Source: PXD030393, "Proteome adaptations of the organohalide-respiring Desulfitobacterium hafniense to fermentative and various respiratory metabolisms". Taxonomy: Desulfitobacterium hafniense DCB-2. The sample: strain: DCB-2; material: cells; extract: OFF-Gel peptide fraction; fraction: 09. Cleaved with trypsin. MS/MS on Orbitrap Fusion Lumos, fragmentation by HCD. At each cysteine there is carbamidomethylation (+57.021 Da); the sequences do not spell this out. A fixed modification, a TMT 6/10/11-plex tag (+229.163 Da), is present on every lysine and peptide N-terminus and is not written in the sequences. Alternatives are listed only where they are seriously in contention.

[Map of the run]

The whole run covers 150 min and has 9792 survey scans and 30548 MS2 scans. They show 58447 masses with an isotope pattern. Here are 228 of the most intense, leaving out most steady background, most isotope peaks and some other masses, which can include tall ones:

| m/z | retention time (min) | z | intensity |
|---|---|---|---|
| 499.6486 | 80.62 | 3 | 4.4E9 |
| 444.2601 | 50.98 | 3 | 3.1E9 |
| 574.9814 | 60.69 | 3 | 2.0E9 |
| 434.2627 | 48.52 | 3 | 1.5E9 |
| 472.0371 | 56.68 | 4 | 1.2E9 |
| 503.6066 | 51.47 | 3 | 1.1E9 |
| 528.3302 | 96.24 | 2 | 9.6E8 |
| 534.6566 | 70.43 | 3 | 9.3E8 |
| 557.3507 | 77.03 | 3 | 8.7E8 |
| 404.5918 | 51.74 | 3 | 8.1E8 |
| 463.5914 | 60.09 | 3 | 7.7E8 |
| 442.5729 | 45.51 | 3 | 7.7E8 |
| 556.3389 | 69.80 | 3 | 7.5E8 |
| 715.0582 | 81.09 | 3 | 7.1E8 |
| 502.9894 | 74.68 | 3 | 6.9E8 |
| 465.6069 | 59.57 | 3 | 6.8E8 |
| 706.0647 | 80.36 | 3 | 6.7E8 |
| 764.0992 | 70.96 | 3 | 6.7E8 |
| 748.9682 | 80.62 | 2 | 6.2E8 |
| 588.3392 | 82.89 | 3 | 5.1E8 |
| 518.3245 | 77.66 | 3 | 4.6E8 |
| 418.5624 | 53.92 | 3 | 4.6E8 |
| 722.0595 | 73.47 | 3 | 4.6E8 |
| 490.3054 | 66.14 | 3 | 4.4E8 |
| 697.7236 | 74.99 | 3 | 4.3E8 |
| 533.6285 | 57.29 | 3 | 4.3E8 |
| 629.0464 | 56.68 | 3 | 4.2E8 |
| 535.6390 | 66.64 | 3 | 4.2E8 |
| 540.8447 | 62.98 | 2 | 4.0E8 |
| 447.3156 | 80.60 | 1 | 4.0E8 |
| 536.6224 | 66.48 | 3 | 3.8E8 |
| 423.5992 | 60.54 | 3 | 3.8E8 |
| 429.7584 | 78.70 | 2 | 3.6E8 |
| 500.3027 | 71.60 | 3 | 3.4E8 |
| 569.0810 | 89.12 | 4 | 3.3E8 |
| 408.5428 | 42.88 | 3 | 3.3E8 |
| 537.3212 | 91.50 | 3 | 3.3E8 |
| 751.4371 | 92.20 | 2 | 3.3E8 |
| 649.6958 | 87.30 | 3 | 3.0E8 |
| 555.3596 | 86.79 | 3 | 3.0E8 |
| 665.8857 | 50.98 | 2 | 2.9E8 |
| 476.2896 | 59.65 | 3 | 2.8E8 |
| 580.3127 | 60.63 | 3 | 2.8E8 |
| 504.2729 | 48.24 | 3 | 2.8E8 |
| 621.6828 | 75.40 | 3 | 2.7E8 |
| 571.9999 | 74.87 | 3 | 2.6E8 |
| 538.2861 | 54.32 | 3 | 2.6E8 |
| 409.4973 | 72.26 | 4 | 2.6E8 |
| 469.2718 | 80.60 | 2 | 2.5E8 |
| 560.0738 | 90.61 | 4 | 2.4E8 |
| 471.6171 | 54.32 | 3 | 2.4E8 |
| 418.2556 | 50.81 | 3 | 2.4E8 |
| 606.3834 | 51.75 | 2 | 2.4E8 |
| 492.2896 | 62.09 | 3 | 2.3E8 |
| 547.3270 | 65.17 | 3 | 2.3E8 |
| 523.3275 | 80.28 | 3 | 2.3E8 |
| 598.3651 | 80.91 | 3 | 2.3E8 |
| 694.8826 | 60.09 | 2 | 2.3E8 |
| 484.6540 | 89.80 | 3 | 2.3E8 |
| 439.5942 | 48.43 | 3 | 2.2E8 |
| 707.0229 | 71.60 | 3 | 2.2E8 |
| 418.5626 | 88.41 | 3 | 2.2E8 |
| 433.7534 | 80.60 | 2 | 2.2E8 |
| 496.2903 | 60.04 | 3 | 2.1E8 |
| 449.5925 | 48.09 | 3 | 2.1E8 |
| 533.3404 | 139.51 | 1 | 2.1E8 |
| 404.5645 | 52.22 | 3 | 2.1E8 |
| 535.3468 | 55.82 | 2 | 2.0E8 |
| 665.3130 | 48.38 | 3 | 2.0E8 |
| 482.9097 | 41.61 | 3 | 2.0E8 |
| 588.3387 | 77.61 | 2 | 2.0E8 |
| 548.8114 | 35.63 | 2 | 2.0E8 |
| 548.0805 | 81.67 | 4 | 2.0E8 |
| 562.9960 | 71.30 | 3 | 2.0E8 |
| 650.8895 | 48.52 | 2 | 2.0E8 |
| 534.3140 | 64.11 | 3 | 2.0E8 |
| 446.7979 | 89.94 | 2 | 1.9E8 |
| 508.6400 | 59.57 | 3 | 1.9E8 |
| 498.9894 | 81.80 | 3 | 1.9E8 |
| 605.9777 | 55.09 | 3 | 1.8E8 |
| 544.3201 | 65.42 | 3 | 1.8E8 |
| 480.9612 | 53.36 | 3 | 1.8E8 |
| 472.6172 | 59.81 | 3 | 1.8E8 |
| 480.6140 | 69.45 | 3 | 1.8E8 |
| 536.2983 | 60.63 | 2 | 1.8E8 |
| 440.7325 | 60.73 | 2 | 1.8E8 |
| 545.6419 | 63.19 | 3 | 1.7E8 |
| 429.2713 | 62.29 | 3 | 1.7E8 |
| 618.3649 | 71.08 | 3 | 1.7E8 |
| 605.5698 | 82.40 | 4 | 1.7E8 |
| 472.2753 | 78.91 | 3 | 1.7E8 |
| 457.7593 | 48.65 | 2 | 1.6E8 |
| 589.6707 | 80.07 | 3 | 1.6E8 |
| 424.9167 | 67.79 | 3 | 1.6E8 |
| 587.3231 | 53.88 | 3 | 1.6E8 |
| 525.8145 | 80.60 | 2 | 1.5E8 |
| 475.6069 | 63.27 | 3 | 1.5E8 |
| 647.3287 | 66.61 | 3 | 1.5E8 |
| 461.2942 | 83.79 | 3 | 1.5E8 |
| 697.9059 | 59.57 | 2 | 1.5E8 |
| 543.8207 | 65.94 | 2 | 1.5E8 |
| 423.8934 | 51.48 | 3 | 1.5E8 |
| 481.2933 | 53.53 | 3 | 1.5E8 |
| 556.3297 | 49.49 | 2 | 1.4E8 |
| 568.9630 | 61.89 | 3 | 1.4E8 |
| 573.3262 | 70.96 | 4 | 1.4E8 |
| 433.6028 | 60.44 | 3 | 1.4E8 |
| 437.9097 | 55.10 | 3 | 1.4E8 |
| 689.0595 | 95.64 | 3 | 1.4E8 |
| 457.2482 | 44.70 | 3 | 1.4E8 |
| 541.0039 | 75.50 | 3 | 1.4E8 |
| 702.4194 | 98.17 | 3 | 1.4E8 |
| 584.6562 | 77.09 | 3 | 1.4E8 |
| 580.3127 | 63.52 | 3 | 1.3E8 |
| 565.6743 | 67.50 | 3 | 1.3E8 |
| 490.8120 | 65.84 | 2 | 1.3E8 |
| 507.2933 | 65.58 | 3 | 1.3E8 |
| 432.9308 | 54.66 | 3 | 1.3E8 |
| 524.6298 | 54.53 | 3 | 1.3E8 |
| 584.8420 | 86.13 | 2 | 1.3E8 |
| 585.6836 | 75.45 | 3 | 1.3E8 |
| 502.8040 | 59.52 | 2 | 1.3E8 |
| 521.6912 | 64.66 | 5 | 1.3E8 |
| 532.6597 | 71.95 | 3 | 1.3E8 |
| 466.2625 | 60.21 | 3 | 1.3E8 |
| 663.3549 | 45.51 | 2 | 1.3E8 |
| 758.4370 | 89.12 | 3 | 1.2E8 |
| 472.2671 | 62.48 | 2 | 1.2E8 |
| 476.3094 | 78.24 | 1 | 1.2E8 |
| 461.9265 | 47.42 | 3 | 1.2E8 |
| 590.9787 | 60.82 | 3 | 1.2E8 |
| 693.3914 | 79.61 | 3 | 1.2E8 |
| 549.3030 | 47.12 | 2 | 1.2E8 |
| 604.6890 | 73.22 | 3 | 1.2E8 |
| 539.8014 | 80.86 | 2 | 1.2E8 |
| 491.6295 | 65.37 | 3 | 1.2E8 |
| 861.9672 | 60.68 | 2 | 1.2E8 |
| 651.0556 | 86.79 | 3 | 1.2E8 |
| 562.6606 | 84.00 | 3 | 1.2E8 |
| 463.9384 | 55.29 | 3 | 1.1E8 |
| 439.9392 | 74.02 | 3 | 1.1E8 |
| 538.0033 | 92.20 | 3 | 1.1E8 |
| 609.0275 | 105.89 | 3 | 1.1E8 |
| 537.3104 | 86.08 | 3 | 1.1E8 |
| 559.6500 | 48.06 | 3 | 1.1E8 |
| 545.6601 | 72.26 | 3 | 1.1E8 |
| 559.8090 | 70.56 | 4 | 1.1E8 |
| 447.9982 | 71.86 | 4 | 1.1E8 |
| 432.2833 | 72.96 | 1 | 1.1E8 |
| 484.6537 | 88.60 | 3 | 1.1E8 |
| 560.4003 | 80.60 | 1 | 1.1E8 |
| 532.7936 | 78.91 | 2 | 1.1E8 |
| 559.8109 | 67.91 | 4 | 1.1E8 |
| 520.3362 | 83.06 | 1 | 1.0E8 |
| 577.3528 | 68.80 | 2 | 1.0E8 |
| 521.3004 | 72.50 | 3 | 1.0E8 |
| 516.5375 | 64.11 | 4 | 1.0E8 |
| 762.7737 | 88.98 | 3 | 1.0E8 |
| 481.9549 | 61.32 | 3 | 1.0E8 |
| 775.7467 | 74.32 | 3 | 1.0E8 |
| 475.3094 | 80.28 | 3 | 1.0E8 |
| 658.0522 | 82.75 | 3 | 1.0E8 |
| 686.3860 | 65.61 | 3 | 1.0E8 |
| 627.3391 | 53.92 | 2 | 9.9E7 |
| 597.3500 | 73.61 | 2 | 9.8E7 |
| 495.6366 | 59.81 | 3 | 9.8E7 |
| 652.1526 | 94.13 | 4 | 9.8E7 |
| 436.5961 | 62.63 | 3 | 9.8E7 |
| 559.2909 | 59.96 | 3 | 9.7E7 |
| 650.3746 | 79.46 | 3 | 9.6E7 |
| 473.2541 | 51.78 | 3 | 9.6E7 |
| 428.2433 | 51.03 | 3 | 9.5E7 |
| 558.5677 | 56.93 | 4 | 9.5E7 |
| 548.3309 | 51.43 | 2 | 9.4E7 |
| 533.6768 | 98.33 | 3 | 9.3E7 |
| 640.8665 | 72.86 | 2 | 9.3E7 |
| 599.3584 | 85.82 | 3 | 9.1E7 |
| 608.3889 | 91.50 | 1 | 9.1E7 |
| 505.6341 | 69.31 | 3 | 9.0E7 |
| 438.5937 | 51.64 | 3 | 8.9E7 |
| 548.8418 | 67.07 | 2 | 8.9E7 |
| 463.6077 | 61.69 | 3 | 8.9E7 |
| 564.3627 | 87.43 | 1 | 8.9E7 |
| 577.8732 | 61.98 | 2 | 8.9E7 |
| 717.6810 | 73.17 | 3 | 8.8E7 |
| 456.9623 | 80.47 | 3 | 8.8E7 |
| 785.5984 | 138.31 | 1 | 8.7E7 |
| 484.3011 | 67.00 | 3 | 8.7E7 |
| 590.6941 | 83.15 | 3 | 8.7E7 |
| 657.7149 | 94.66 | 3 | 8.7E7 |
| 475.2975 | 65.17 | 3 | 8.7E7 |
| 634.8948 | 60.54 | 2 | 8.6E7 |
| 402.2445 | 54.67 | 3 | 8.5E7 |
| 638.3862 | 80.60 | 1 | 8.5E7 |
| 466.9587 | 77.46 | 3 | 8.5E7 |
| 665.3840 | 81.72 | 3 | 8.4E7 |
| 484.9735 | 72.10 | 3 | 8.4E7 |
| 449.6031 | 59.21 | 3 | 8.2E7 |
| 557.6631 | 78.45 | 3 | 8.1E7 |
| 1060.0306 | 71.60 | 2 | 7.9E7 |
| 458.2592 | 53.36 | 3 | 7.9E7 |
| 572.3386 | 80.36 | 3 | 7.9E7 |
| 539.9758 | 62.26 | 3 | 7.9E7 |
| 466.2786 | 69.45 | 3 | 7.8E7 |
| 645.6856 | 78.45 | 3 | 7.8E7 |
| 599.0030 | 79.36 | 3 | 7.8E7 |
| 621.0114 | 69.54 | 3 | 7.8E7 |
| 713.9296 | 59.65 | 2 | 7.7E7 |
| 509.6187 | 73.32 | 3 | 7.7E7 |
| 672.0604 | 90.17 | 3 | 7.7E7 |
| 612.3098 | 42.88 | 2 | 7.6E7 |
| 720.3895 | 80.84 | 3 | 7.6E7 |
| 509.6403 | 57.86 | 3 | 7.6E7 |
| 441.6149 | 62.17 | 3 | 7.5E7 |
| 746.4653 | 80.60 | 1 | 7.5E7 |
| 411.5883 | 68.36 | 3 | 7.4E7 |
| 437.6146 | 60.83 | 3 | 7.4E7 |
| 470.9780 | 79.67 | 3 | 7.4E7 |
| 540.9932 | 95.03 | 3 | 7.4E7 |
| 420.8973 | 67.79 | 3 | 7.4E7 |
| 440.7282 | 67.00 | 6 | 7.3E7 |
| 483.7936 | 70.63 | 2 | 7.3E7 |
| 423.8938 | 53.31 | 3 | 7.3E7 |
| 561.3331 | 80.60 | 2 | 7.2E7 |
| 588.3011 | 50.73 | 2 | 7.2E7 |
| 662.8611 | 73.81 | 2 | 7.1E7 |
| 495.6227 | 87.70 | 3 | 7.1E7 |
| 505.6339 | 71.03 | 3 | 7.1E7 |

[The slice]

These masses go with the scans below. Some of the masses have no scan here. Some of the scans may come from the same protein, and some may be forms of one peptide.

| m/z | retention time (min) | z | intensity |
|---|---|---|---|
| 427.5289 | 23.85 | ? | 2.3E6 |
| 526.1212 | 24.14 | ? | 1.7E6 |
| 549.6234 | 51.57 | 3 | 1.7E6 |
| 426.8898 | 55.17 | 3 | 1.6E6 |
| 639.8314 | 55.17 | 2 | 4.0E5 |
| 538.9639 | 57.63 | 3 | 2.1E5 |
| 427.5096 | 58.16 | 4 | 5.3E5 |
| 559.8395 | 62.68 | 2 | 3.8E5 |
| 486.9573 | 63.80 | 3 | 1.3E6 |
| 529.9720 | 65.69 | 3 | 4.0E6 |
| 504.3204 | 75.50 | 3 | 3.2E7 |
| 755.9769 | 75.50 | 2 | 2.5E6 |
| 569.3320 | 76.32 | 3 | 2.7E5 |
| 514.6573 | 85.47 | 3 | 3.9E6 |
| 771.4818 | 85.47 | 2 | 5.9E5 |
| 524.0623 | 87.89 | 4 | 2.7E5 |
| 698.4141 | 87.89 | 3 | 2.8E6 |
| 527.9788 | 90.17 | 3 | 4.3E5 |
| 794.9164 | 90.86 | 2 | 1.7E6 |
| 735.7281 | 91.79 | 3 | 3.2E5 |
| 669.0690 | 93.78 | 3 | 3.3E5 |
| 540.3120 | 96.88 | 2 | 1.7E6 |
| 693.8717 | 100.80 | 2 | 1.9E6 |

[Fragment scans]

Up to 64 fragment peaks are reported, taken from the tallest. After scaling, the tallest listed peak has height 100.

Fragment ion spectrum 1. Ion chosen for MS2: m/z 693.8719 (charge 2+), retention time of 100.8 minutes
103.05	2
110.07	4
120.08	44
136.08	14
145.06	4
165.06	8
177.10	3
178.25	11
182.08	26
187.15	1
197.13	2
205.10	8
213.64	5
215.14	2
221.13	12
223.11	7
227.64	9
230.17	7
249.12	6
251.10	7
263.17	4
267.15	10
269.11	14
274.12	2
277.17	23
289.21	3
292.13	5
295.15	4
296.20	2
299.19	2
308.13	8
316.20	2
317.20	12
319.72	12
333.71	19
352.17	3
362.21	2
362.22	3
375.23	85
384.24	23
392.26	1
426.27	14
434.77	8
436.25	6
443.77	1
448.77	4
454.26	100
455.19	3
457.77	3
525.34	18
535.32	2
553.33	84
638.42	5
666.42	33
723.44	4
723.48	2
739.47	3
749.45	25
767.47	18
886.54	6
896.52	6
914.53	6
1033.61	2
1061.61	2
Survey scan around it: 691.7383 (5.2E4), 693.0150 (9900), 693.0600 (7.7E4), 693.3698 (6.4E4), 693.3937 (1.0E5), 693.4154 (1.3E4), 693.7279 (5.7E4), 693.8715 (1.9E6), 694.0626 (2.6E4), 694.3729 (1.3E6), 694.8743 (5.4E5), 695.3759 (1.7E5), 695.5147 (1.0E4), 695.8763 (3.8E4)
Fragment matches: 182.08 (y(1)), 269.11 (y(2)), 317.20 (b(1)), 454.26 (b(2)), 553.33 (b(3)), 666.42 (b(4)), 767.47 (b(5)), 384.24 (b(5)^2), 914.53 (b(6)), 457.77 (b(6)^2), 1061.61 (b(7)), 251.10 (y(2)-18), 308.13 (y(3)-18), 455.19 (y(4)-18), 436.25 (b(2)-18), 535.32 (b(3)-18), 749.45 (b(5)-18), 375.23 (b(5)-18^2), 896.52 (b(6)-18), 448.77 (b(6)-18^2), 289.21 (a(1)), 426.27 (a(2)), 525.34 (a(3)), 638.42 (a(4)), 739.47 (a(5)), 886.54 (a(6)), 1033.61 (a(7)), 145.06 (internal GS), 177.10 (internal FG-28), 187.15 (internal IT-28), 197.13 (internal IT-18), 205.10 (internal FG), 215.14 (internal IT), 221.13 (internal TF-28), 249.12 (internal TF), 267.15 (internal FF-28), 274.12 (internal FGS-18), 292.13 (internal FGS), 295.15 (internal FF), 352.17 (internal FFG), 362.21 (internal ITF), 110.07 (immonium H), 120.08 (immonium F), 136.08 (immonium Y), 230.17 (intact tag)
Peptide call: SHVITFFGSY
Estimated confidence: confident, 99%

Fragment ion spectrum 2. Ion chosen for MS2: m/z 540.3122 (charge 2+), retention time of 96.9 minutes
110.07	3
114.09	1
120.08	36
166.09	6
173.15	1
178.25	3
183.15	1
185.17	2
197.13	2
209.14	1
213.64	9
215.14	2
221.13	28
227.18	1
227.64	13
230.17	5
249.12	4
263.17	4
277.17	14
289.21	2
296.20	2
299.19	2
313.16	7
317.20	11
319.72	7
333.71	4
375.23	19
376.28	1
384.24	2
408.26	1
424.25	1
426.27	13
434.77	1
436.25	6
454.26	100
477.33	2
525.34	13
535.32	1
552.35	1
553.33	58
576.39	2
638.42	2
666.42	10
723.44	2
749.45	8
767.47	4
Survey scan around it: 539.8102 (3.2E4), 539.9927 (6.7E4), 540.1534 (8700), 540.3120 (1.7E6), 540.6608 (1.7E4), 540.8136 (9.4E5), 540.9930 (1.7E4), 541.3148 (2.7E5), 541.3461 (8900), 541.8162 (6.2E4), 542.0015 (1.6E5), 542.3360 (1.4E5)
Relative to scan 1, this peptide measures about 307.12 Da lighter. Shared peaks include scan 1's b(1), b(2), b(3), b(4), b(5) and b(5)^2.
Fragment matches: 166.09 (y(1)), 313.16 (y(2)), 317.20 (b(1)), 454.26 (b(2)), 553.33 (b(3)), 666.42 (b(4)), 333.71 (b(4)^2), 767.47 (b(5)), 384.24 (b(5)^2), 436.25 (b(2)-18), 535.32 (b(3)-18), 749.45 (b(5)-18), 375.23 (b(5)-18^2), 289.21 (a(1)), 426.27 (a(2)), 525.34 (a(3)), 638.42 (a(4)), 197.13 (internal IT-18), 215.14 (internal IT), 221.13 (internal TF-28), 249.12 (internal TF), 110.07 (immonium H), 120.08 (immonium F), 230.17 (intact tag)
Peptide call: SHVITFF
Estimated confidence: confident, 99%

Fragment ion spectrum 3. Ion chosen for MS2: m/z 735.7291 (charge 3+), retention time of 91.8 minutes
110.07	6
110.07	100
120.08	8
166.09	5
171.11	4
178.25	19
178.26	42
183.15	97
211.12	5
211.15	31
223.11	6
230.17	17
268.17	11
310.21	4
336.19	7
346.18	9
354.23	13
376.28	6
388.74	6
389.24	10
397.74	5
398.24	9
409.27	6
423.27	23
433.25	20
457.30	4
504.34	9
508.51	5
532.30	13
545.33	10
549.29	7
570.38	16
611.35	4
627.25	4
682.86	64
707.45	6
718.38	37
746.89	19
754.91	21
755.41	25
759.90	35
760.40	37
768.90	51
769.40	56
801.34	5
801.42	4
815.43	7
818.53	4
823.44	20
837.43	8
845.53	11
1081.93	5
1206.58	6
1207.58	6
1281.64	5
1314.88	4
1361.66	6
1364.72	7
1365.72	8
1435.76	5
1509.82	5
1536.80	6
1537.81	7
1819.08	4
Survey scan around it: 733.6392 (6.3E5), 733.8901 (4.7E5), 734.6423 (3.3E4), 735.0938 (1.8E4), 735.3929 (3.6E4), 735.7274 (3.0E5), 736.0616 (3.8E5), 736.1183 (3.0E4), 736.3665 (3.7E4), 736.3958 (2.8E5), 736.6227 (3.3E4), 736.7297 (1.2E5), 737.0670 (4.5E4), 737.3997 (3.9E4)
Fragment matches: 166.09 (y(1)), 223.11 (y(2)), 336.19 (y(3)), 433.25 (y(4)), 845.53 (b(4)), 423.27 (b(4)^2), 545.33 (b(6)^2), 1364.72 (b(8)), 682.86 (b(8)^2), 1435.76 (b(9)), 718.38 (b(9)^2), 1536.80 (b(10)), 768.90 (b(10)^2), 837.43 (b(11)^2), 759.90 (b(10)-18^2), 171.11 (internal IG), 183.15 (internal PI-28), 211.15 (internal PI), 268.17 (internal PIG), 310.21 (internal VPI), 110.07 (immonium H), 120.08 (immonium F), 230.17 (intact tag), 760.40 (b(10)-18^2+i), 769.40 (b(10)^2+i), 1365.72 (b(8)+i), 1537.81 (b(10)+i)
Peptide call: SGNKPFCDATHVPIGF
Estimated confidence: confident, 99%

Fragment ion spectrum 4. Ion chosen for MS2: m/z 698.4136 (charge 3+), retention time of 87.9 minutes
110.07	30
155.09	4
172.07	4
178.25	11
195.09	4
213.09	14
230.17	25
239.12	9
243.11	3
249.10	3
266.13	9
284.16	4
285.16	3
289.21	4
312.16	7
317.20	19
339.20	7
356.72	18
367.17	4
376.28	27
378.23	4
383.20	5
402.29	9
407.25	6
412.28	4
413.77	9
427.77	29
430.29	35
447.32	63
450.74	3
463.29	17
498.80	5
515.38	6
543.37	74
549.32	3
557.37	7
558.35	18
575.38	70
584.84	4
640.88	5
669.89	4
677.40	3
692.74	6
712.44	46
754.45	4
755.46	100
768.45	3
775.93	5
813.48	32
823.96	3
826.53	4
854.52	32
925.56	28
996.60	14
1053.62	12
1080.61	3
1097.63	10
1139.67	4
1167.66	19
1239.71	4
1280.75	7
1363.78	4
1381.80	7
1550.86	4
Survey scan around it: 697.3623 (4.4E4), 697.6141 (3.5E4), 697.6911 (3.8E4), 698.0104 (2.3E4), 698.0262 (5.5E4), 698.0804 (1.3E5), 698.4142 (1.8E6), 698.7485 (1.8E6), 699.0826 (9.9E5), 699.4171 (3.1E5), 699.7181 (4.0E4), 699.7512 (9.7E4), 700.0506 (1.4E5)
Fragment matches: 376.28 (y(1)), 447.32 (y(2)), 575.38 (y(3)), 712.44 (y(4)), 356.72 (y(4)^2), 813.48 (y(5)), 407.25 (y(5)^2), 1097.63 (y(8)), 549.32 (y(8)^2), 584.84 (y(9)^2), 1239.71 (y(10)), 669.89 (y(11)^2), 1550.86 (y(13)), 775.93 (y(13)^2), 317.20 (b(1)), 430.29 (b(2)), 543.37 (b(3)), 755.46 (b(5)), 854.52 (b(6)), 925.56 (b(7)), 996.60 (b(8)), 1053.62 (b(9)), 1167.66 (b(10)), 1280.75 (b(11)), 1381.80 (b(12)), 823.96 (b(14)^2), 557.37 (y(3)-18), 558.35 (y(3)-17), 1080.61 (y(8)-17), 412.28 (b(2)-18), 1363.78 (b(12)-18), 289.21 (a(1)), 402.29 (a(2)), 515.38 (a(3)), 826.53 (a(6)), 1139.67 (a(10)), 692.74 (prec-17^3), 172.07 (internal GN), 213.09 (internal PD), 239.12 (internal TH), 243.11 (internal AGN), 266.13 (internal HQ), 285.16 (internal GNL), 312.16 (internal PDV), 367.17 (internal THQ), 383.20 (internal PDVA), 110.07 (immonium H), 230.17 (intact tag)
Peptide call: SILPDVAAGNLTHQAK
Estimated confidence: confident, 99%

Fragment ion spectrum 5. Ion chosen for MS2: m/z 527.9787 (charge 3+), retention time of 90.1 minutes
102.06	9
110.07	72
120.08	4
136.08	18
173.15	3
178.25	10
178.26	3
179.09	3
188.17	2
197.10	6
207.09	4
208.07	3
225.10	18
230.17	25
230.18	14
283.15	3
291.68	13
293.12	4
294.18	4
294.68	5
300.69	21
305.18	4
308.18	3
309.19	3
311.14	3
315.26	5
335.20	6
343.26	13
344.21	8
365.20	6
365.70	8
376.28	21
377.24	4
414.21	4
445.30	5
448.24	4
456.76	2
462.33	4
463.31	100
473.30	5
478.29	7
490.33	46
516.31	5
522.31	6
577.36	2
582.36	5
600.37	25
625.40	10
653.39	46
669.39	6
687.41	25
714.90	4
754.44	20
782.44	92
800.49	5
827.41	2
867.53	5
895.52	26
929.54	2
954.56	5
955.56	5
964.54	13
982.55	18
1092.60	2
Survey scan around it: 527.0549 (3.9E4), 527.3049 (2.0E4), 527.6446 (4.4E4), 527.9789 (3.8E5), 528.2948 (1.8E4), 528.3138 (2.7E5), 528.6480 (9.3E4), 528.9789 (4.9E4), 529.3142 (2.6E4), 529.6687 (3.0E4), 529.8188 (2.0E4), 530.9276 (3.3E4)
Fragment matches: 376.28 (y(1)), 463.31 (y(2)), 600.37 (y(3)), 300.69 (y(3)^2), 687.41 (y(4)), 344.21 (y(4)^2), 800.49 (y(5)), 929.54 (y(6)), 1092.60 (y(7)), 343.26 (b(1)), 490.33 (b(2)), 653.39 (b(3)), 782.44 (b(4)), 895.52 (b(5)), 982.55 (b(6)), 445.30 (y(2)-18), 582.36 (y(3)-18), 291.68 (y(3)-18^2), 669.39 (y(4)-18), 335.20 (y(4)-18^2), 456.76 (y(6)-17^2), 964.54 (b(6)-18), 315.26 (a(1)), 462.33 (a(2)), 625.40 (a(3)), 754.44 (a(4)), 867.53 (a(5)), 954.56 (a(6)), 197.10 (internal SH-28), 207.09 (internal SH-18), 225.10 (internal SH), 283.15 (internal FY-28), 293.12 (internal YE), 311.14 (internal FY), 102.06 (immonium E), 110.07 (immonium H), 120.08 (immonium F), 136.08 (immonium Y), 230.17 (intact tag), 955.56 (a(6)+i)
Peptide call: LFYELSHSK
Estimated confidence: confident, 99%

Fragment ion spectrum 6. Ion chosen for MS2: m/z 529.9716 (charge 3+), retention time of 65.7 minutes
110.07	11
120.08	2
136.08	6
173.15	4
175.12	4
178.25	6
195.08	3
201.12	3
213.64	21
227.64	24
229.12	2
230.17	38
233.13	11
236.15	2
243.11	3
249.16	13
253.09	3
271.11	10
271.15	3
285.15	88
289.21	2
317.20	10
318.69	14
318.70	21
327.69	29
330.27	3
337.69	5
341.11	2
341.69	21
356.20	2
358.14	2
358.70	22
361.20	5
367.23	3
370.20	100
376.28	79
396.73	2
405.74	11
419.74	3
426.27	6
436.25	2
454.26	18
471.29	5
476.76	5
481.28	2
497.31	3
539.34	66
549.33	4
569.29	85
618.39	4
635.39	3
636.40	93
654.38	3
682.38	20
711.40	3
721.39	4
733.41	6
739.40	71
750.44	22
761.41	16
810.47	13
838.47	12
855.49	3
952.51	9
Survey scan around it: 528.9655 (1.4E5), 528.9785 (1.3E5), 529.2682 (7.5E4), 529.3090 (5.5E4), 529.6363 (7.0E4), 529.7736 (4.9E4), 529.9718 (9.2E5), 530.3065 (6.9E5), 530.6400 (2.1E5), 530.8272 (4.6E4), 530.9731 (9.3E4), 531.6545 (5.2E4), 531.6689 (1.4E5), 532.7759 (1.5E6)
Fragment matches: 376.28 (y(1)), 539.34 (y(2)), 636.40 (y(3)), 318.70 (y(3)^2), 750.44 (y(4)), 317.20 (b(1)), 454.26 (b(2)), 227.64 (b(2)^2), 569.29 (b(3)), 285.15 (b(3)^2), 682.38 (b(4)), 341.69 (b(4)^2), 739.40 (b(5)), 370.20 (b(5)^2), 838.47 (b(6)), 419.74 (b(6)^2), 952.51 (b(7)), 476.76 (b(7)^2), 618.39 (y(3)-18), 733.41 (y(4)-17), 436.25 (b(2)-18), 721.39 (b(5)-18), 361.20 (b(5)-18^2), 289.21 (a(1)), 426.27 (a(2)), 654.38 (a(4)), 711.40 (a(5)), 810.47 (a(6)), 201.12 (internal DL-28), 229.12 (internal DL), 253.09 (internal HD), 110.07 (immonium H), 136.08 (immonium Y), 230.17 (intact tag)
Peptide call: SHDLGVNPYK
Estimated confidence: confident, 99%

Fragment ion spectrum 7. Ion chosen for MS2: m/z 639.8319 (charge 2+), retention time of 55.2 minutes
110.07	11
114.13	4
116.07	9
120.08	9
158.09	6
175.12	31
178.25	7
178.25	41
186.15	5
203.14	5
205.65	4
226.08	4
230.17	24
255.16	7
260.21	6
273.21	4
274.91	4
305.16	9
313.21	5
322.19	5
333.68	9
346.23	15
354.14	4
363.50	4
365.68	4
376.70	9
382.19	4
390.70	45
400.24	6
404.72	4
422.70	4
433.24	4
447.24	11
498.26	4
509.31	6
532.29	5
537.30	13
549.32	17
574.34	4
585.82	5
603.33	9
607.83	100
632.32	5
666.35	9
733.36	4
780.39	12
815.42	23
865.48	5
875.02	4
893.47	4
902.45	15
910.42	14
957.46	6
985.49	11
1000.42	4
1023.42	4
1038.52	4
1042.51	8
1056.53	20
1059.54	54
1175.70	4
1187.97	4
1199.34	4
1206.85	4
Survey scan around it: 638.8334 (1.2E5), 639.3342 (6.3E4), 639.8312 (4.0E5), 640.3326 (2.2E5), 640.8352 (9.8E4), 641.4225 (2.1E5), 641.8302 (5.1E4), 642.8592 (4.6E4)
Fragment matches: 175.12 (y(1)), 322.19 (y(2)), 549.32 (y(4)), 815.42 (y(6)), 902.45 (y(7)), 365.68 (b(4)^2), 422.70 (b(5)^2), 158.09 (y(1)-17), 305.16 (y(2)-17), 532.29 (y(4)-17), 400.24 (b(2)-64), 537.30 (b(3)-64), 666.35 (b(4)-64), 780.39 (b(5)-64), 893.47 (b(6)-64), 607.83 (prec-64^2), 354.14 (internal SHE), 110.07 (immonium H), 120.08 (immonium F), 230.17 (intact tag)
Peptide call: M(ox)SHENLFR
Estimated confidence: confident, 99%

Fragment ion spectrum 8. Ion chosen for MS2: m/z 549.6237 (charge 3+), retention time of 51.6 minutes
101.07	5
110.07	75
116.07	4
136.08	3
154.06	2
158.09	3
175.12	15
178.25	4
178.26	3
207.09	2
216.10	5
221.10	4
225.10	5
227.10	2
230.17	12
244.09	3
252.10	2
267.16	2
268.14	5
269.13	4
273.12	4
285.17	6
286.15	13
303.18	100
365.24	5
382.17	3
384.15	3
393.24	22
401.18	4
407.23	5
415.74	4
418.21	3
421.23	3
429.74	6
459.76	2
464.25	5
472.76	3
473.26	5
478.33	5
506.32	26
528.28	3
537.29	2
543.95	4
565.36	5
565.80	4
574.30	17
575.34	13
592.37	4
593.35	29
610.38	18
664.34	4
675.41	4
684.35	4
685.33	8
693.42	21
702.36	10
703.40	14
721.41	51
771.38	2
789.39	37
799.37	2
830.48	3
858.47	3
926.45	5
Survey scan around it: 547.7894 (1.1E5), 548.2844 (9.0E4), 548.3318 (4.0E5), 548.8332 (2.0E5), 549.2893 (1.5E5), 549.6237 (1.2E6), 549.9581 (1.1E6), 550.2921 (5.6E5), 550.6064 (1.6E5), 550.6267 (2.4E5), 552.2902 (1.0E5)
Fragment matches: 175.12 (y(1)), 303.18 (y(2)), 418.21 (y(3)), 574.30 (y(5)), 702.36 (y(6)), 789.39 (y(7)), 926.45 (y(8)), 393.24 (b(1)), 506.32 (b(2)), 593.35 (b(3)), 721.41 (b(4)), 858.47 (b(5)), 429.74 (b(5)^2), 473.26 (b(6)^2), 537.29 (b(7)^2), 565.80 (b(8)^2), 158.09 (y(1)-17), 285.17 (y(2)-18), 286.15 (y(2)-17), 401.18 (y(3)-17), 684.35 (y(6)-18), 685.33 (y(6)-17), 771.38 (y(7)-18), 575.34 (b(3)-18), 703.40 (b(4)-18), 421.23 (b(5)-17^2), 464.25 (b(6)-18^2), 528.28 (b(7)-18^2), 664.34 (b(10)-17^2), 365.24 (a(1)), 478.33 (a(2)), 565.36 (a(3)), 693.42 (a(4)), 830.48 (a(5)), 207.09 (internal HS-18), 216.10 (internal SQ), 225.10 (internal HS), 244.09 (internal DQ), 273.12 (internal SQG), 101.07 (immonium Q), 110.07 (immonium H), 136.08 (immonium Y), 230.17 (intact tag)
Peptide call: YLSQHSQGVDQR
Estimated confidence: confident, 99%

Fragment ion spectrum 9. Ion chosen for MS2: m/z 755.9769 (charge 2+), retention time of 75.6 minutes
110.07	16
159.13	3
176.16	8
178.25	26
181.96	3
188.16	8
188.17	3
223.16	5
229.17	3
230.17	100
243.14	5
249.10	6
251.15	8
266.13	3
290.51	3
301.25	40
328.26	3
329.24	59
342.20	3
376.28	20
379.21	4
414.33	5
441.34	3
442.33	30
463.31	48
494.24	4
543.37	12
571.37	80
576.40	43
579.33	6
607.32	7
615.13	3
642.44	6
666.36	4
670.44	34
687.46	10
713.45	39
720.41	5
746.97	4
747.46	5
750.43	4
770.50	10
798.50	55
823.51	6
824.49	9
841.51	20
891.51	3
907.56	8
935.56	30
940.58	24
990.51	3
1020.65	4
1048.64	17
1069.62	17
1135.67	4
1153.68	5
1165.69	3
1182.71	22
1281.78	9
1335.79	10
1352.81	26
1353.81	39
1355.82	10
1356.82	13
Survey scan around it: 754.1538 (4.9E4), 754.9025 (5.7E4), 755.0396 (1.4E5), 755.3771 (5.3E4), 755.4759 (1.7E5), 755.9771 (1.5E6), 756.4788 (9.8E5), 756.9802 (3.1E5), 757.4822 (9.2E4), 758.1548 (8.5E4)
Fragment matches: 376.28 (y(1)), 463.31 (y(2)), 576.40 (y(3)), 713.45 (y(4)), 841.51 (y(5)), 940.58 (y(6)), 1069.62 (y(7)), 1182.71 (y(8)), 329.24 (b(1)), 442.33 (b(2)), 571.37 (b(3)), 670.44 (b(4)), 798.50 (b(5)), 935.56 (b(6)), 1048.64 (b(7)), 1135.67 (b(8)), 823.51 (y(5)-18), 824.49 (y(5)-17), 1165.69 (y(8)-17), 301.25 (a(1)), 414.33 (a(2)), 543.37 (a(3)), 642.44 (a(4)), 770.50 (a(5)), 907.56 (a(6)), 1020.65 (a(7)), 746.97 (prec-18^2), 747.46 (prec-17^2), 223.16 (internal HL-28), 243.14 (internal IE), 251.15 (internal HL), 266.13 (internal QH), 342.20 (internal IEV), 379.21 (internal QHL), 494.24 (internal EVQH), 110.07 (immonium H), 230.17 (intact tag)
Peptide call: VIEVQHLSK
Estimated confidence: confident, 99%

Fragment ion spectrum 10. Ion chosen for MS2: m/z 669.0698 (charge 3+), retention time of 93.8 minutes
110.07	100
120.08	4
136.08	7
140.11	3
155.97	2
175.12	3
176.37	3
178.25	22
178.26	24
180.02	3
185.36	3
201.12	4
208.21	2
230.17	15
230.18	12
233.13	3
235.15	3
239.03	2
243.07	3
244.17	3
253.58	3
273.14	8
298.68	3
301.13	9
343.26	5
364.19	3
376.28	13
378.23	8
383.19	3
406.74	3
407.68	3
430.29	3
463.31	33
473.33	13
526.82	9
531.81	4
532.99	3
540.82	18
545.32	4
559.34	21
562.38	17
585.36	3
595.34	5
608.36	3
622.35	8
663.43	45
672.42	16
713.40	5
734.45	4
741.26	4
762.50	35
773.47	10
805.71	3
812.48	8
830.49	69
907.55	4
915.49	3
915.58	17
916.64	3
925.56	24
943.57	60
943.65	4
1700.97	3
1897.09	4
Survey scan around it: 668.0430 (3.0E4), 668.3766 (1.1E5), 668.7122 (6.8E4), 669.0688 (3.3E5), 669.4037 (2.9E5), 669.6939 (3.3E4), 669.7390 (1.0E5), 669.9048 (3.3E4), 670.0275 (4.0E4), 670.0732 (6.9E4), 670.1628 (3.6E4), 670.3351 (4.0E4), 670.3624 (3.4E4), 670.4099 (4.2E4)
Fragment matches: 376.28 (y(1)), 463.31 (y(2)), 562.38 (y(3)), 663.43 (y(4)), 762.50 (y(5)), 925.56 (y(6)), 531.81 (y(7)^2), 343.26 (b(1)), 430.29 (b(2)), 559.34 (b(3)), 672.42 (b(4)), 773.47 (b(5)), 830.49 (b(6)), 943.57 (b(7)), 540.82 (b(8)^2), 622.35 (b(9)^2), 907.55 (y(6)-18), 608.36 (y(9)-17^2), 812.48 (b(6)-18), 713.40 (b(11)-18^2), 915.58 (a(7)), 201.12 (internal VT), 273.14 (internal HY-28), 301.13 (internal HY), 364.19 (internal YVT), 110.07 (immonium H), 136.08 (immonium Y), 230.17 (intact tag)
Peptide call: ISEITGLHYVTVSK
Estimated confidence: confident, 99%

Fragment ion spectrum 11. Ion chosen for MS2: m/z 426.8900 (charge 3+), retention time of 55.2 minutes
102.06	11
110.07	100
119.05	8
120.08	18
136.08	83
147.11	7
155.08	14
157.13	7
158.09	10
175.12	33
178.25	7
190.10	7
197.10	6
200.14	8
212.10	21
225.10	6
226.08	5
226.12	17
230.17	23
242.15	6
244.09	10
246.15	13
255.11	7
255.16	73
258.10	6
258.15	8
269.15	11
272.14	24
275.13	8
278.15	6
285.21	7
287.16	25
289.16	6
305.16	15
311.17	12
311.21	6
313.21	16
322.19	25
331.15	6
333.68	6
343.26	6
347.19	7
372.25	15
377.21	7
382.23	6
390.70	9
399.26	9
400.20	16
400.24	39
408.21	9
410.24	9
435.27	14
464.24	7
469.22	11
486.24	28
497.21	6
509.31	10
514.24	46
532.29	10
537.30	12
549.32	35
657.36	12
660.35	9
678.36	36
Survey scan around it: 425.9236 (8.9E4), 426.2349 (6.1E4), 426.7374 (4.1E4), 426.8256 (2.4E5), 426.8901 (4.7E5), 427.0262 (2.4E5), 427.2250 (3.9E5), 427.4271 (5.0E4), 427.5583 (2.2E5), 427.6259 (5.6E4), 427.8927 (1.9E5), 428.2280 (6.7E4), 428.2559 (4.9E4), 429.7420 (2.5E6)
The same neutral mass as scan 7, at another charge and at about the same time. Shared peaks include scan 7's y(1), y(2) and y(4).
Fragment matches: 175.12 (y(1)), 322.19 (y(2)), 435.27 (y(3)), 549.32 (y(4)), 678.36 (y(5)), 408.21 (y(6)^2), 377.21 (b(1)), 464.24 (b(2)), 158.09 (y(1)-17), 305.16 (y(2)-17), 532.29 (y(4)-17), 660.35 (y(5)-18), 400.24 (b(2)-64), 537.30 (b(3)-64), 102.06 (immonium E), 110.07 (immonium H), 120.08 (immonium F), 230.17 (intact tag)
Peptide call: M(ox)SHENLFR
Estimated confidence: confident, 99%

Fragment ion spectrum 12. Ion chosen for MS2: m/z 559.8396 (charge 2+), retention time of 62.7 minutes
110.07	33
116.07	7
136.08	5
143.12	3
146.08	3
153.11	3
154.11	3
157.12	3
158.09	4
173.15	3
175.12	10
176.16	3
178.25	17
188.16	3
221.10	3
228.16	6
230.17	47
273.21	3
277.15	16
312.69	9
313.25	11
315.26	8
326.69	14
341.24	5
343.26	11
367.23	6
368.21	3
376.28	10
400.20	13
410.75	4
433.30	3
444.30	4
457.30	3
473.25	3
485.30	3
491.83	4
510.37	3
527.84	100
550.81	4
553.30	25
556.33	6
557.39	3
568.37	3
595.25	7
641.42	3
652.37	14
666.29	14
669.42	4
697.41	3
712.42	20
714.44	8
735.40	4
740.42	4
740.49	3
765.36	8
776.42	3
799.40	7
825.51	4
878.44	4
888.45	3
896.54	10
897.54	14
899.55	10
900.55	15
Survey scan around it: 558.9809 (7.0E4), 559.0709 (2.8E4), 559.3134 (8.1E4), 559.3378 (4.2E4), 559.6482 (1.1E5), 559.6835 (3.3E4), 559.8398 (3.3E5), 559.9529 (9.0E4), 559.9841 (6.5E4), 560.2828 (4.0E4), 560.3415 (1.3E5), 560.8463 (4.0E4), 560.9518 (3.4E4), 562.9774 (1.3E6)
Fragment matches: 175.12 (y(1)), 444.30 (y(3)), 776.42 (y(6)), 343.26 (b(1)), 457.30 (b(2)), 158.09 (y(1)-17), 712.42 (y(6)-64), 315.26 (a(1)), 527.84 (prec-64^2), 230.17 (intact tag)
Peptide call: INAM(ox)LRR
Estimated confidence: doubtful, 25%

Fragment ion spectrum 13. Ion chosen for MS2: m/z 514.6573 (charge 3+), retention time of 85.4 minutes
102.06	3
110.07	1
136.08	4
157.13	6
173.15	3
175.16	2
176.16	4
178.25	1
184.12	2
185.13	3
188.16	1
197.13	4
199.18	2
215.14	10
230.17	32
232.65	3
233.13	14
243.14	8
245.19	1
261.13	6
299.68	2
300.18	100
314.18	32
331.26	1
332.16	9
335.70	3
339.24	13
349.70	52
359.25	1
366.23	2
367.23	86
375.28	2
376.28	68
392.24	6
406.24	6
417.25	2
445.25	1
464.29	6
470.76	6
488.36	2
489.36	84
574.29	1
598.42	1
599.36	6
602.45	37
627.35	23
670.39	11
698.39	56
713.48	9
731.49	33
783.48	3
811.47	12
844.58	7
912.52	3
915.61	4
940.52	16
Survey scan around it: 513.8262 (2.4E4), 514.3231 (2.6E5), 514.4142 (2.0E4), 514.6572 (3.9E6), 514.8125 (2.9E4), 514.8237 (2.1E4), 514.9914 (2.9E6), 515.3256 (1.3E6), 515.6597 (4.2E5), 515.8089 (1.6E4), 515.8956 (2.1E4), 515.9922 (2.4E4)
Fragment matches: 376.28 (y(1)), 489.36 (y(2)), 245.19 (y(2)^2), 602.45 (y(3)), 731.49 (y(4)), 844.58 (y(5)), 915.61 (y(6)), 367.23 (b(1)), 184.12 (b(1)^2), 464.29 (b(2)), 232.65 (b(2)^2), 627.35 (b(3)), 314.18 (b(3)^2), 698.39 (b(4)), 349.70 (b(4)^2), 811.47 (b(5)), 406.24 (b(5)^2), 940.52 (b(6)), 470.76 (b(6)^2), 359.25 (y(1)-17), 713.48 (y(4)-18), 339.24 (a(1)), 599.36 (a(3)), 670.39 (a(4)), 783.48 (a(5)), 912.52 (a(6)), 157.13 (internal AI-28), 185.13 (internal AI), 215.14 (internal IE-28), 233.13 (internal PY-28), 243.14 (internal IE), 261.13 (internal PY), 332.16 (internal PYA), 445.25 (internal PYAI), 574.29 (internal PYAIE), 102.06 (immonium E), 110.07 (immonium H), 136.08 (immonium Y), 230.17 (intact tag)
Peptide call: HPYAIEILK
Estimated confidence: confident, 99%

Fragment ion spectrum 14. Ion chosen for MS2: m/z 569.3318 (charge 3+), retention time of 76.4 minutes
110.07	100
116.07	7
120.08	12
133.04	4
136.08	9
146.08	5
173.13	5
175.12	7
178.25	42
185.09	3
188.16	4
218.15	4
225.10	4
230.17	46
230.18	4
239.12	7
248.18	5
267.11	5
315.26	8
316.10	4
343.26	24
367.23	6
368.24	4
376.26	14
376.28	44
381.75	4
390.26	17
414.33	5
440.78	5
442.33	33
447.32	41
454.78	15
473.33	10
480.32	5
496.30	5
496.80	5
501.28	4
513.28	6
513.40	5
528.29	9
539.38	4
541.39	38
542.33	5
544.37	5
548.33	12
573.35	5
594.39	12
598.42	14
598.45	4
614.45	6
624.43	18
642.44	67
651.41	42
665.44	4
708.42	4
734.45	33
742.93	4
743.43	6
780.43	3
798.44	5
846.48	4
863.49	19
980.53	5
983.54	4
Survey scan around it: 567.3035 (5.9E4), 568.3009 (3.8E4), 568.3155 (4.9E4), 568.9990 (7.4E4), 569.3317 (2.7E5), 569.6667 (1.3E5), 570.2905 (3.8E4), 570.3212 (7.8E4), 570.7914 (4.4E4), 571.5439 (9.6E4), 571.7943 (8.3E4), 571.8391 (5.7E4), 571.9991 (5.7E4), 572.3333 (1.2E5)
Fragment matches: 376.28 (y(1)), 447.32 (y(2)), 594.39 (y(3)), 651.41 (y(4)), 798.44 (y(5)), 343.26 (b(1)), 442.33 (b(2)), 541.39 (b(3)), 642.44 (b(4)), 390.26 (b(5)^2), 454.78 (b(6)^2), 528.29 (b(7)^2), 734.45 (y(5)-64), 863.49 (y(6)-64), 624.43 (b(4)-18), 315.26 (a(1)), 414.33 (a(2)), 513.40 (a(3)), 614.45 (a(4)), 239.12 (internal TH), 267.11 (internal HE), 110.07 (immonium H), 120.08 (immonium F), 230.17 (intact tag)
Peptide call: LVVTHEM(ox)GFAK
Estimated confidence: confident, 99%

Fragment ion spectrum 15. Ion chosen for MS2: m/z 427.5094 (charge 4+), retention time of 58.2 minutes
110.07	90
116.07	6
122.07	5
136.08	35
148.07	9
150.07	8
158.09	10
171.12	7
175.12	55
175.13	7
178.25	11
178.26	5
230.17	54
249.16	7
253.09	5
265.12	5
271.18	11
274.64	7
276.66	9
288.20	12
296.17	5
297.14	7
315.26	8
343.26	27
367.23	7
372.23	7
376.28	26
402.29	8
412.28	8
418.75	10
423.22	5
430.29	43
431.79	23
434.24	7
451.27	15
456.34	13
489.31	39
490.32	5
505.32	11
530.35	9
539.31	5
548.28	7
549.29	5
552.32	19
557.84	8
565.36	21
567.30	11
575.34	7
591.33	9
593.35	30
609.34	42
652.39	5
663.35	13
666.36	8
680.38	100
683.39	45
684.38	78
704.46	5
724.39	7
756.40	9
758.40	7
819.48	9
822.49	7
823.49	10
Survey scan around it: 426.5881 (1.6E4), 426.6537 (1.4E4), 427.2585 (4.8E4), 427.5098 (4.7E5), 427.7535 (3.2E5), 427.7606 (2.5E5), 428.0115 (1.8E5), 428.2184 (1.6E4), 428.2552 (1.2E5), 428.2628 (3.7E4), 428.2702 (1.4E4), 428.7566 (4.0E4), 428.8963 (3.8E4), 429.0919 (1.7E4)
Fragment matches: 376.28 (y(1)), 505.32 (y(2)), 431.79 (y(3)^2), 489.31 (y(4)^2), 557.84 (y(5)^2), 372.23 (y(5)^3), 343.26 (b(1)), 430.29 (b(2)), 593.35 (b(3)), 423.22 (b(5)^2), 412.28 (b(2)-18), 575.34 (b(3)-18), 315.26 (a(1)), 402.29 (a(2)), 565.36 (a(3)), 110.07 (immonium H), 136.08 (immonium Y), 230.17 (intact tag)
Peptide call: LSYHDKEK
Estimated confidence: confident, 99%

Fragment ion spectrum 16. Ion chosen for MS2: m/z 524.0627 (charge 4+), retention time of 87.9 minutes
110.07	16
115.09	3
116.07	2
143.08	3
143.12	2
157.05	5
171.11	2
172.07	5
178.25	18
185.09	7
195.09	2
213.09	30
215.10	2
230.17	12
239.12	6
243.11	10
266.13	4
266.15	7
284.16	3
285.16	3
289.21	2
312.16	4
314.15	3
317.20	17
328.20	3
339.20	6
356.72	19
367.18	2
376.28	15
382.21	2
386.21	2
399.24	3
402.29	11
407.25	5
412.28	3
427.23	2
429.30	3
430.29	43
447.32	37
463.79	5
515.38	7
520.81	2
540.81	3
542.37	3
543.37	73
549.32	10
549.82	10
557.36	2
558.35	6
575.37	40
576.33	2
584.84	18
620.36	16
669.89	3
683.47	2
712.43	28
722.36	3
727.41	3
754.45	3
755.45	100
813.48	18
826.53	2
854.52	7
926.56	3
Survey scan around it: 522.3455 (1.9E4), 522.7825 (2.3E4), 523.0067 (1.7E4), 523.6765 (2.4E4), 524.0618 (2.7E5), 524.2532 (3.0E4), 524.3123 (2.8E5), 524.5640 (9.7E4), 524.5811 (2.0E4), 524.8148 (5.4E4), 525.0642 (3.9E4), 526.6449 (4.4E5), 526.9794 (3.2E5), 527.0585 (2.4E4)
Same neutral mass as scan 4, in a different charge state and at about the same time. The peaks in common include scan 4's y(3), y(4), y(4)^2, y(5), y(5)^2, y(8)^2, y(9)^2 and y(11)^2.
Fragment matches: 376.28 (y(1)), 447.32 (y(2)), 575.37 (y(3)), 712.43 (y(4)), 356.72 (y(4)^2), 813.48 (y(5)), 407.25 (y(5)^2), 926.56 (y(6)), 463.79 (y(6)^2), 520.81 (y(7)^2), 549.32 (y(8)^2), 584.84 (y(9)^2), 620.36 (y(10)^2), 669.89 (y(11)^2), 727.41 (y(12)^2), 317.20 (b(1)), 430.29 (b(2)), 543.37 (b(3)), 755.45 (b(5)), 854.52 (b(6)), 429.30 (y(2)-18), 557.36 (y(3)-18), 558.35 (y(3)-17), 540.81 (y(8)-17^2), 576.33 (y(9)-17^2), 412.28 (b(2)-18), 289.21 (a(1)), 402.29 (a(2)), 515.38 (a(3)), 826.53 (a(6)), 115.09 (internal AA-28), 143.08 (internal AA), 143.12 (internal VA-28), 171.11 (internal VA), 172.07 (internal GN), 185.09 (internal PD-28), 213.09 (internal PD), 215.10 (internal DV), 239.12 (internal TH), 243.11 (internal AGN), 266.13 (internal HQ), 285.16 (internal GNL), 312.16 (internal PDV), 314.15 (internal AAGN), 367.18 (internal THQ), 386.21 (internal GNLT), 110.07 (immonium H), 230.17 (intact tag), 549.82 (y(8)^2+i)
Peptide call: SILPDVAAGNLTHQAK
Estimated confidence: confident, 99%

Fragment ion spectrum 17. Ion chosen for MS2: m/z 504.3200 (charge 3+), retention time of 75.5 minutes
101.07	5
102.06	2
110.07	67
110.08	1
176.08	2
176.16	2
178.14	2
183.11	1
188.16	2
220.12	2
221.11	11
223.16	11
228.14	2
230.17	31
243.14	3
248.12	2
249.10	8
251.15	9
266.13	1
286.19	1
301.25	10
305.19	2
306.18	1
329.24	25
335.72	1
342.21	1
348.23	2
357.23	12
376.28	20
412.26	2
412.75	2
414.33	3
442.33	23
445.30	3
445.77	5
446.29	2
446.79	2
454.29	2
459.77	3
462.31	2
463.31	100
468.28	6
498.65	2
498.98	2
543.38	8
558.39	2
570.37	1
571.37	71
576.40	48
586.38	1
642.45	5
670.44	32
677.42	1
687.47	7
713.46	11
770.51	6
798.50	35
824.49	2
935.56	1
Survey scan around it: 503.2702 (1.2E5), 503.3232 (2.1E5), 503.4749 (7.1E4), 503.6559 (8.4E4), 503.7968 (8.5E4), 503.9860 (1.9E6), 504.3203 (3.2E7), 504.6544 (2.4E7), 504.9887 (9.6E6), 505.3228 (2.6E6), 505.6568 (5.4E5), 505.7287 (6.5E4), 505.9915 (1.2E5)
The same neutral mass as scan 9, in a different charge state and at about the same time. Shared peaks include scan 9's b(3), b(4), b(5), b(6), y(1), y(2), y(3) and y(4).
Fragment matches: 376.28 (y(1)), 463.31 (y(2)), 576.40 (y(3)), 713.46 (y(4)), 357.23 (y(4)^2), 329.24 (b(1)), 442.33 (b(2)), 571.37 (b(3)), 670.44 (b(4)), 798.50 (b(5)), 935.56 (b(6)), 468.28 (b(6)^2), 445.30 (y(2)-18), 446.29 (y(2)-17), 223.16 (y(2)-18^2), 558.39 (y(3)-18), 348.23 (y(4)-18^2), 824.49 (y(5)-17), 412.26 (y(5)-18^2), 412.75 (y(5)-17^2), 459.77 (b(6)-17^2), 301.25 (a(1)), 414.33 (a(2)), 543.38 (a(3)), 642.45 (a(4)), 770.51 (a(5)), 498.65 (prec-17^3), 228.14 (internal VQ), 243.14 (internal IE), 251.15 (internal HL), 266.13 (internal QH), 342.21 (internal IEV), 101.07 (immonium Q), 102.06 (immonium E), 110.07 (immonium H), 230.17 (intact tag), 498.98 (prec-17^3+i)
Peptide call: VIEVQHLSK
Estimated confidence: confident, 99%

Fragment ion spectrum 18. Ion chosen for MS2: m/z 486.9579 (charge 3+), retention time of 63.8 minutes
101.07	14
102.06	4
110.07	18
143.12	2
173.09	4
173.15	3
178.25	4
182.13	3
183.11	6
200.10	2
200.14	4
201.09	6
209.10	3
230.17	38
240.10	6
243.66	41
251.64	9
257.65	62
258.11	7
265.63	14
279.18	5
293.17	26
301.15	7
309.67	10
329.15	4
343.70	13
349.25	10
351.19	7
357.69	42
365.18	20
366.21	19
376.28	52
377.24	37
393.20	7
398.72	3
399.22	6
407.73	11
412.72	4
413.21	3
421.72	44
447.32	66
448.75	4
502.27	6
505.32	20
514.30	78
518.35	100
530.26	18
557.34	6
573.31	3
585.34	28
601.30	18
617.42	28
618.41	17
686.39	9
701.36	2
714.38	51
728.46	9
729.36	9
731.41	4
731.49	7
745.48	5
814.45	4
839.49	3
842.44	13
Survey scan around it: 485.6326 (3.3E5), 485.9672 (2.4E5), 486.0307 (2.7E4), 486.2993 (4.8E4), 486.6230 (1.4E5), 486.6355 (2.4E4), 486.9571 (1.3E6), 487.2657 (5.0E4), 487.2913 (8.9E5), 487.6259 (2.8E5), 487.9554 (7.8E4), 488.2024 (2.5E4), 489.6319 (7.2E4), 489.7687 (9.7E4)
Fragment matches: 376.28 (y(1)), 447.32 (y(2)), 518.35 (y(3)), 617.42 (y(4)), 745.48 (y(5)), 377.24 (b(1)), 514.30 (b(2)), 257.65 (b(2)^2), 585.34 (b(3)), 293.17 (b(3)^2), 714.38 (b(4)), 357.69 (b(4)^2), 842.44 (b(5)), 421.72 (b(5)^2), 728.46 (y(5)-17), 412.72 (b(5)-18^2), 413.21 (b(5)-17^2), 349.25 (a(1)), 557.34 (a(3)), 686.39 (a(4)), 814.45 (a(5)), 173.09 (internal AE-28), 201.09 (internal AE), 209.10 (internal HA), 240.10 (internal EQ-18), 258.11 (internal EQ), 329.15 (internal AEQ), 101.07 (immonium Q), 102.06 (immonium E), 110.07 (immonium H), 230.17 (intact tag)
Peptide call: FHAEQVAAK
Estimated confidence: confident, 99%

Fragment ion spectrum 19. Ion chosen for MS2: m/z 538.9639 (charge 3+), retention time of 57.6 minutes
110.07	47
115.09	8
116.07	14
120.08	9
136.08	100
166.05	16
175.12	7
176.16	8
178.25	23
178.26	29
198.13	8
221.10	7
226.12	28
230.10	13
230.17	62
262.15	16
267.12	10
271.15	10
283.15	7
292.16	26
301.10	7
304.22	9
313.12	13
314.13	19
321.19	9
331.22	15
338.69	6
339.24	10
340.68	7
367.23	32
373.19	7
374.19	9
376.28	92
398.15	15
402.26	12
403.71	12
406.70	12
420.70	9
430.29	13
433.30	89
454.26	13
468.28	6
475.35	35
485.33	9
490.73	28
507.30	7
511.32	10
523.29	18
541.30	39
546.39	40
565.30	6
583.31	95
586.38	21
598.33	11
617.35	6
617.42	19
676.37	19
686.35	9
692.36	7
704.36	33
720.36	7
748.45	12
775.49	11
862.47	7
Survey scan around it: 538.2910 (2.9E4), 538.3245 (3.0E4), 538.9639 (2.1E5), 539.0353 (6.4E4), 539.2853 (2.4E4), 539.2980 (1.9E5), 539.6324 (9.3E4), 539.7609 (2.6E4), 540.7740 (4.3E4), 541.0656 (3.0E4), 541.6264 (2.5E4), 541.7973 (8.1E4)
Fragment matches: 376.28 (y(1)), 433.30 (y(2)), 546.39 (y(3)), 617.42 (y(4)), 775.49 (y(6)), 367.23 (b(1)), 468.28 (b(2)), 583.31 (b(3)), 292.16 (b(3)^2), 340.68 (b(4)^2), 420.70 (b(5)^2), 565.30 (b(3)-18), 283.15 (b(3)-18^2), 490.73 (b(7)-18^2), 339.24 (a(1)), 110.07 (immonium H), 230.17 (intact tag)
Peptide call: HTN(deam)PCGTALGK
Estimated confidence: confident, 99%

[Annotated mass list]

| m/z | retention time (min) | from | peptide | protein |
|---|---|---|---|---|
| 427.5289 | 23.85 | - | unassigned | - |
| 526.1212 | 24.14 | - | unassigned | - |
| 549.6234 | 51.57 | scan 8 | YLSQHSQGVDQR | Uncharacterized protein (B8FVU7) |
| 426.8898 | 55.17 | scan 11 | M(ox)SHENLFR | PAS modulated sigma54 specific transcriptional regulator, Fis family (B8FUC3) |
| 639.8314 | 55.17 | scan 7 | M(ox)SHENLFR | PAS modulated sigma54 specific transcriptional regulator, Fis family (B8FUC3) |
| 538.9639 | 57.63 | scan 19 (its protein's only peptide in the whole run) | HTN(deam)PCGTALGK | purH (rests on one peptide) |
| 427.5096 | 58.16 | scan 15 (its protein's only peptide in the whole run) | LSYHDKEK | ABC transporter related (B8G1K4) (rests on one peptide) |
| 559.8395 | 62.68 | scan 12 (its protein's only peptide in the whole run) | INAM(ox)LRR (only a guess) | Stage 0 sporulation protein A homolog (Q24R73), if the peptide is right (rests on one peptide) |
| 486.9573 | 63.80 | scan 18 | FHAEQVAAK | Uncharacterized protein (B8FVU7) |
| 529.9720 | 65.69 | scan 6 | SHDLGVNPYK | PAS modulated sigma54 specific transcriptional regulator, Fis family (B8FUC3) |
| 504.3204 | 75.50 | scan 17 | VIEVQHLSK | ABC transporter related (B8FT95) |
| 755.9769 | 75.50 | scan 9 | VIEVQHLSK | ABC transporter related (B8FT95) |
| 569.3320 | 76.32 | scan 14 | LVVTHEM(ox)GFAK | ABC transporter related (B8FT95) |
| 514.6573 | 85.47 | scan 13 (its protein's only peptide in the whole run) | HPYAIEILK | Methyltransferase domain-containing protein (B8FUJ4) (rests on one peptide) |
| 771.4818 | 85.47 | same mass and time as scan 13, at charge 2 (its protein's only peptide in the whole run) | HPYAIEILK | Methyltransferase domain-containing protein (B8FUJ4) (rests on one peptide) |
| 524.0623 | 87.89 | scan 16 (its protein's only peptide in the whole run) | SILPDVAAGNLTHQAK | Flagellar hook-length control protein (B8FTP3) (rests on one peptide) |
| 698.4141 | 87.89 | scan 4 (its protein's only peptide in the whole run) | SILPDVAAGNLTHQAK | Flagellar hook-length control protein (B8FTP3) (rests on one peptide) |
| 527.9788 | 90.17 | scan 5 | LFYELSHSK | Transcriptional regulator, Crp/Fnr family (B8FVW5) |
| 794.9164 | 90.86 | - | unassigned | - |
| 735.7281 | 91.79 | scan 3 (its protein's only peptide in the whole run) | SGNKPFCDATHVPIGF | Zinc finger CDGSH-type domain protein (B8FV11) (rests on one peptide) |
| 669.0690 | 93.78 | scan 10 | ISEITGLHYVTVSK | Transcriptional regulator, Crp/Fnr family (B8FVW5) |
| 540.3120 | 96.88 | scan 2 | SHVITFF | Band 7 protein (B8FWW4) |
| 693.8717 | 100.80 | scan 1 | SHVITFFGSY | Band 7 protein (B8FWW4) |

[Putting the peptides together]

- Scans 1 and 2: 2 peptides of Band 7 protein (Dhaf_0786, B8FWW4). These scans cover residues 59-68 of its 280 residues.
- Scans 5 and 10: 2 peptides of Transcriptional regulator, Crp/Fnr family (Dhaf_0687, B8FVW5). These scans cover residues 152-160 and 179-192 of its 228 residues.
- Scans 6, 7 and 11: 2 peptides of PAS modulated sigma54 specific transcriptional regulator, Fis family (Dhaf_2509, B8FUC3). These scans cover residues 56-65 and 518-525 of its 696 residues.
- Scans 8 and 18: 2 peptides of Uncharacterized protein (Dhaf_0668, B8FVU7). These scans cover residues 178-186 and 300-311 of its 480 residues.
- Scans 9, 14 and 17: 2 peptides of ABC transporter related (Dhaf_2298, B8FT95). These scans cover residues 4-12 and 193-203 of its 247 residues.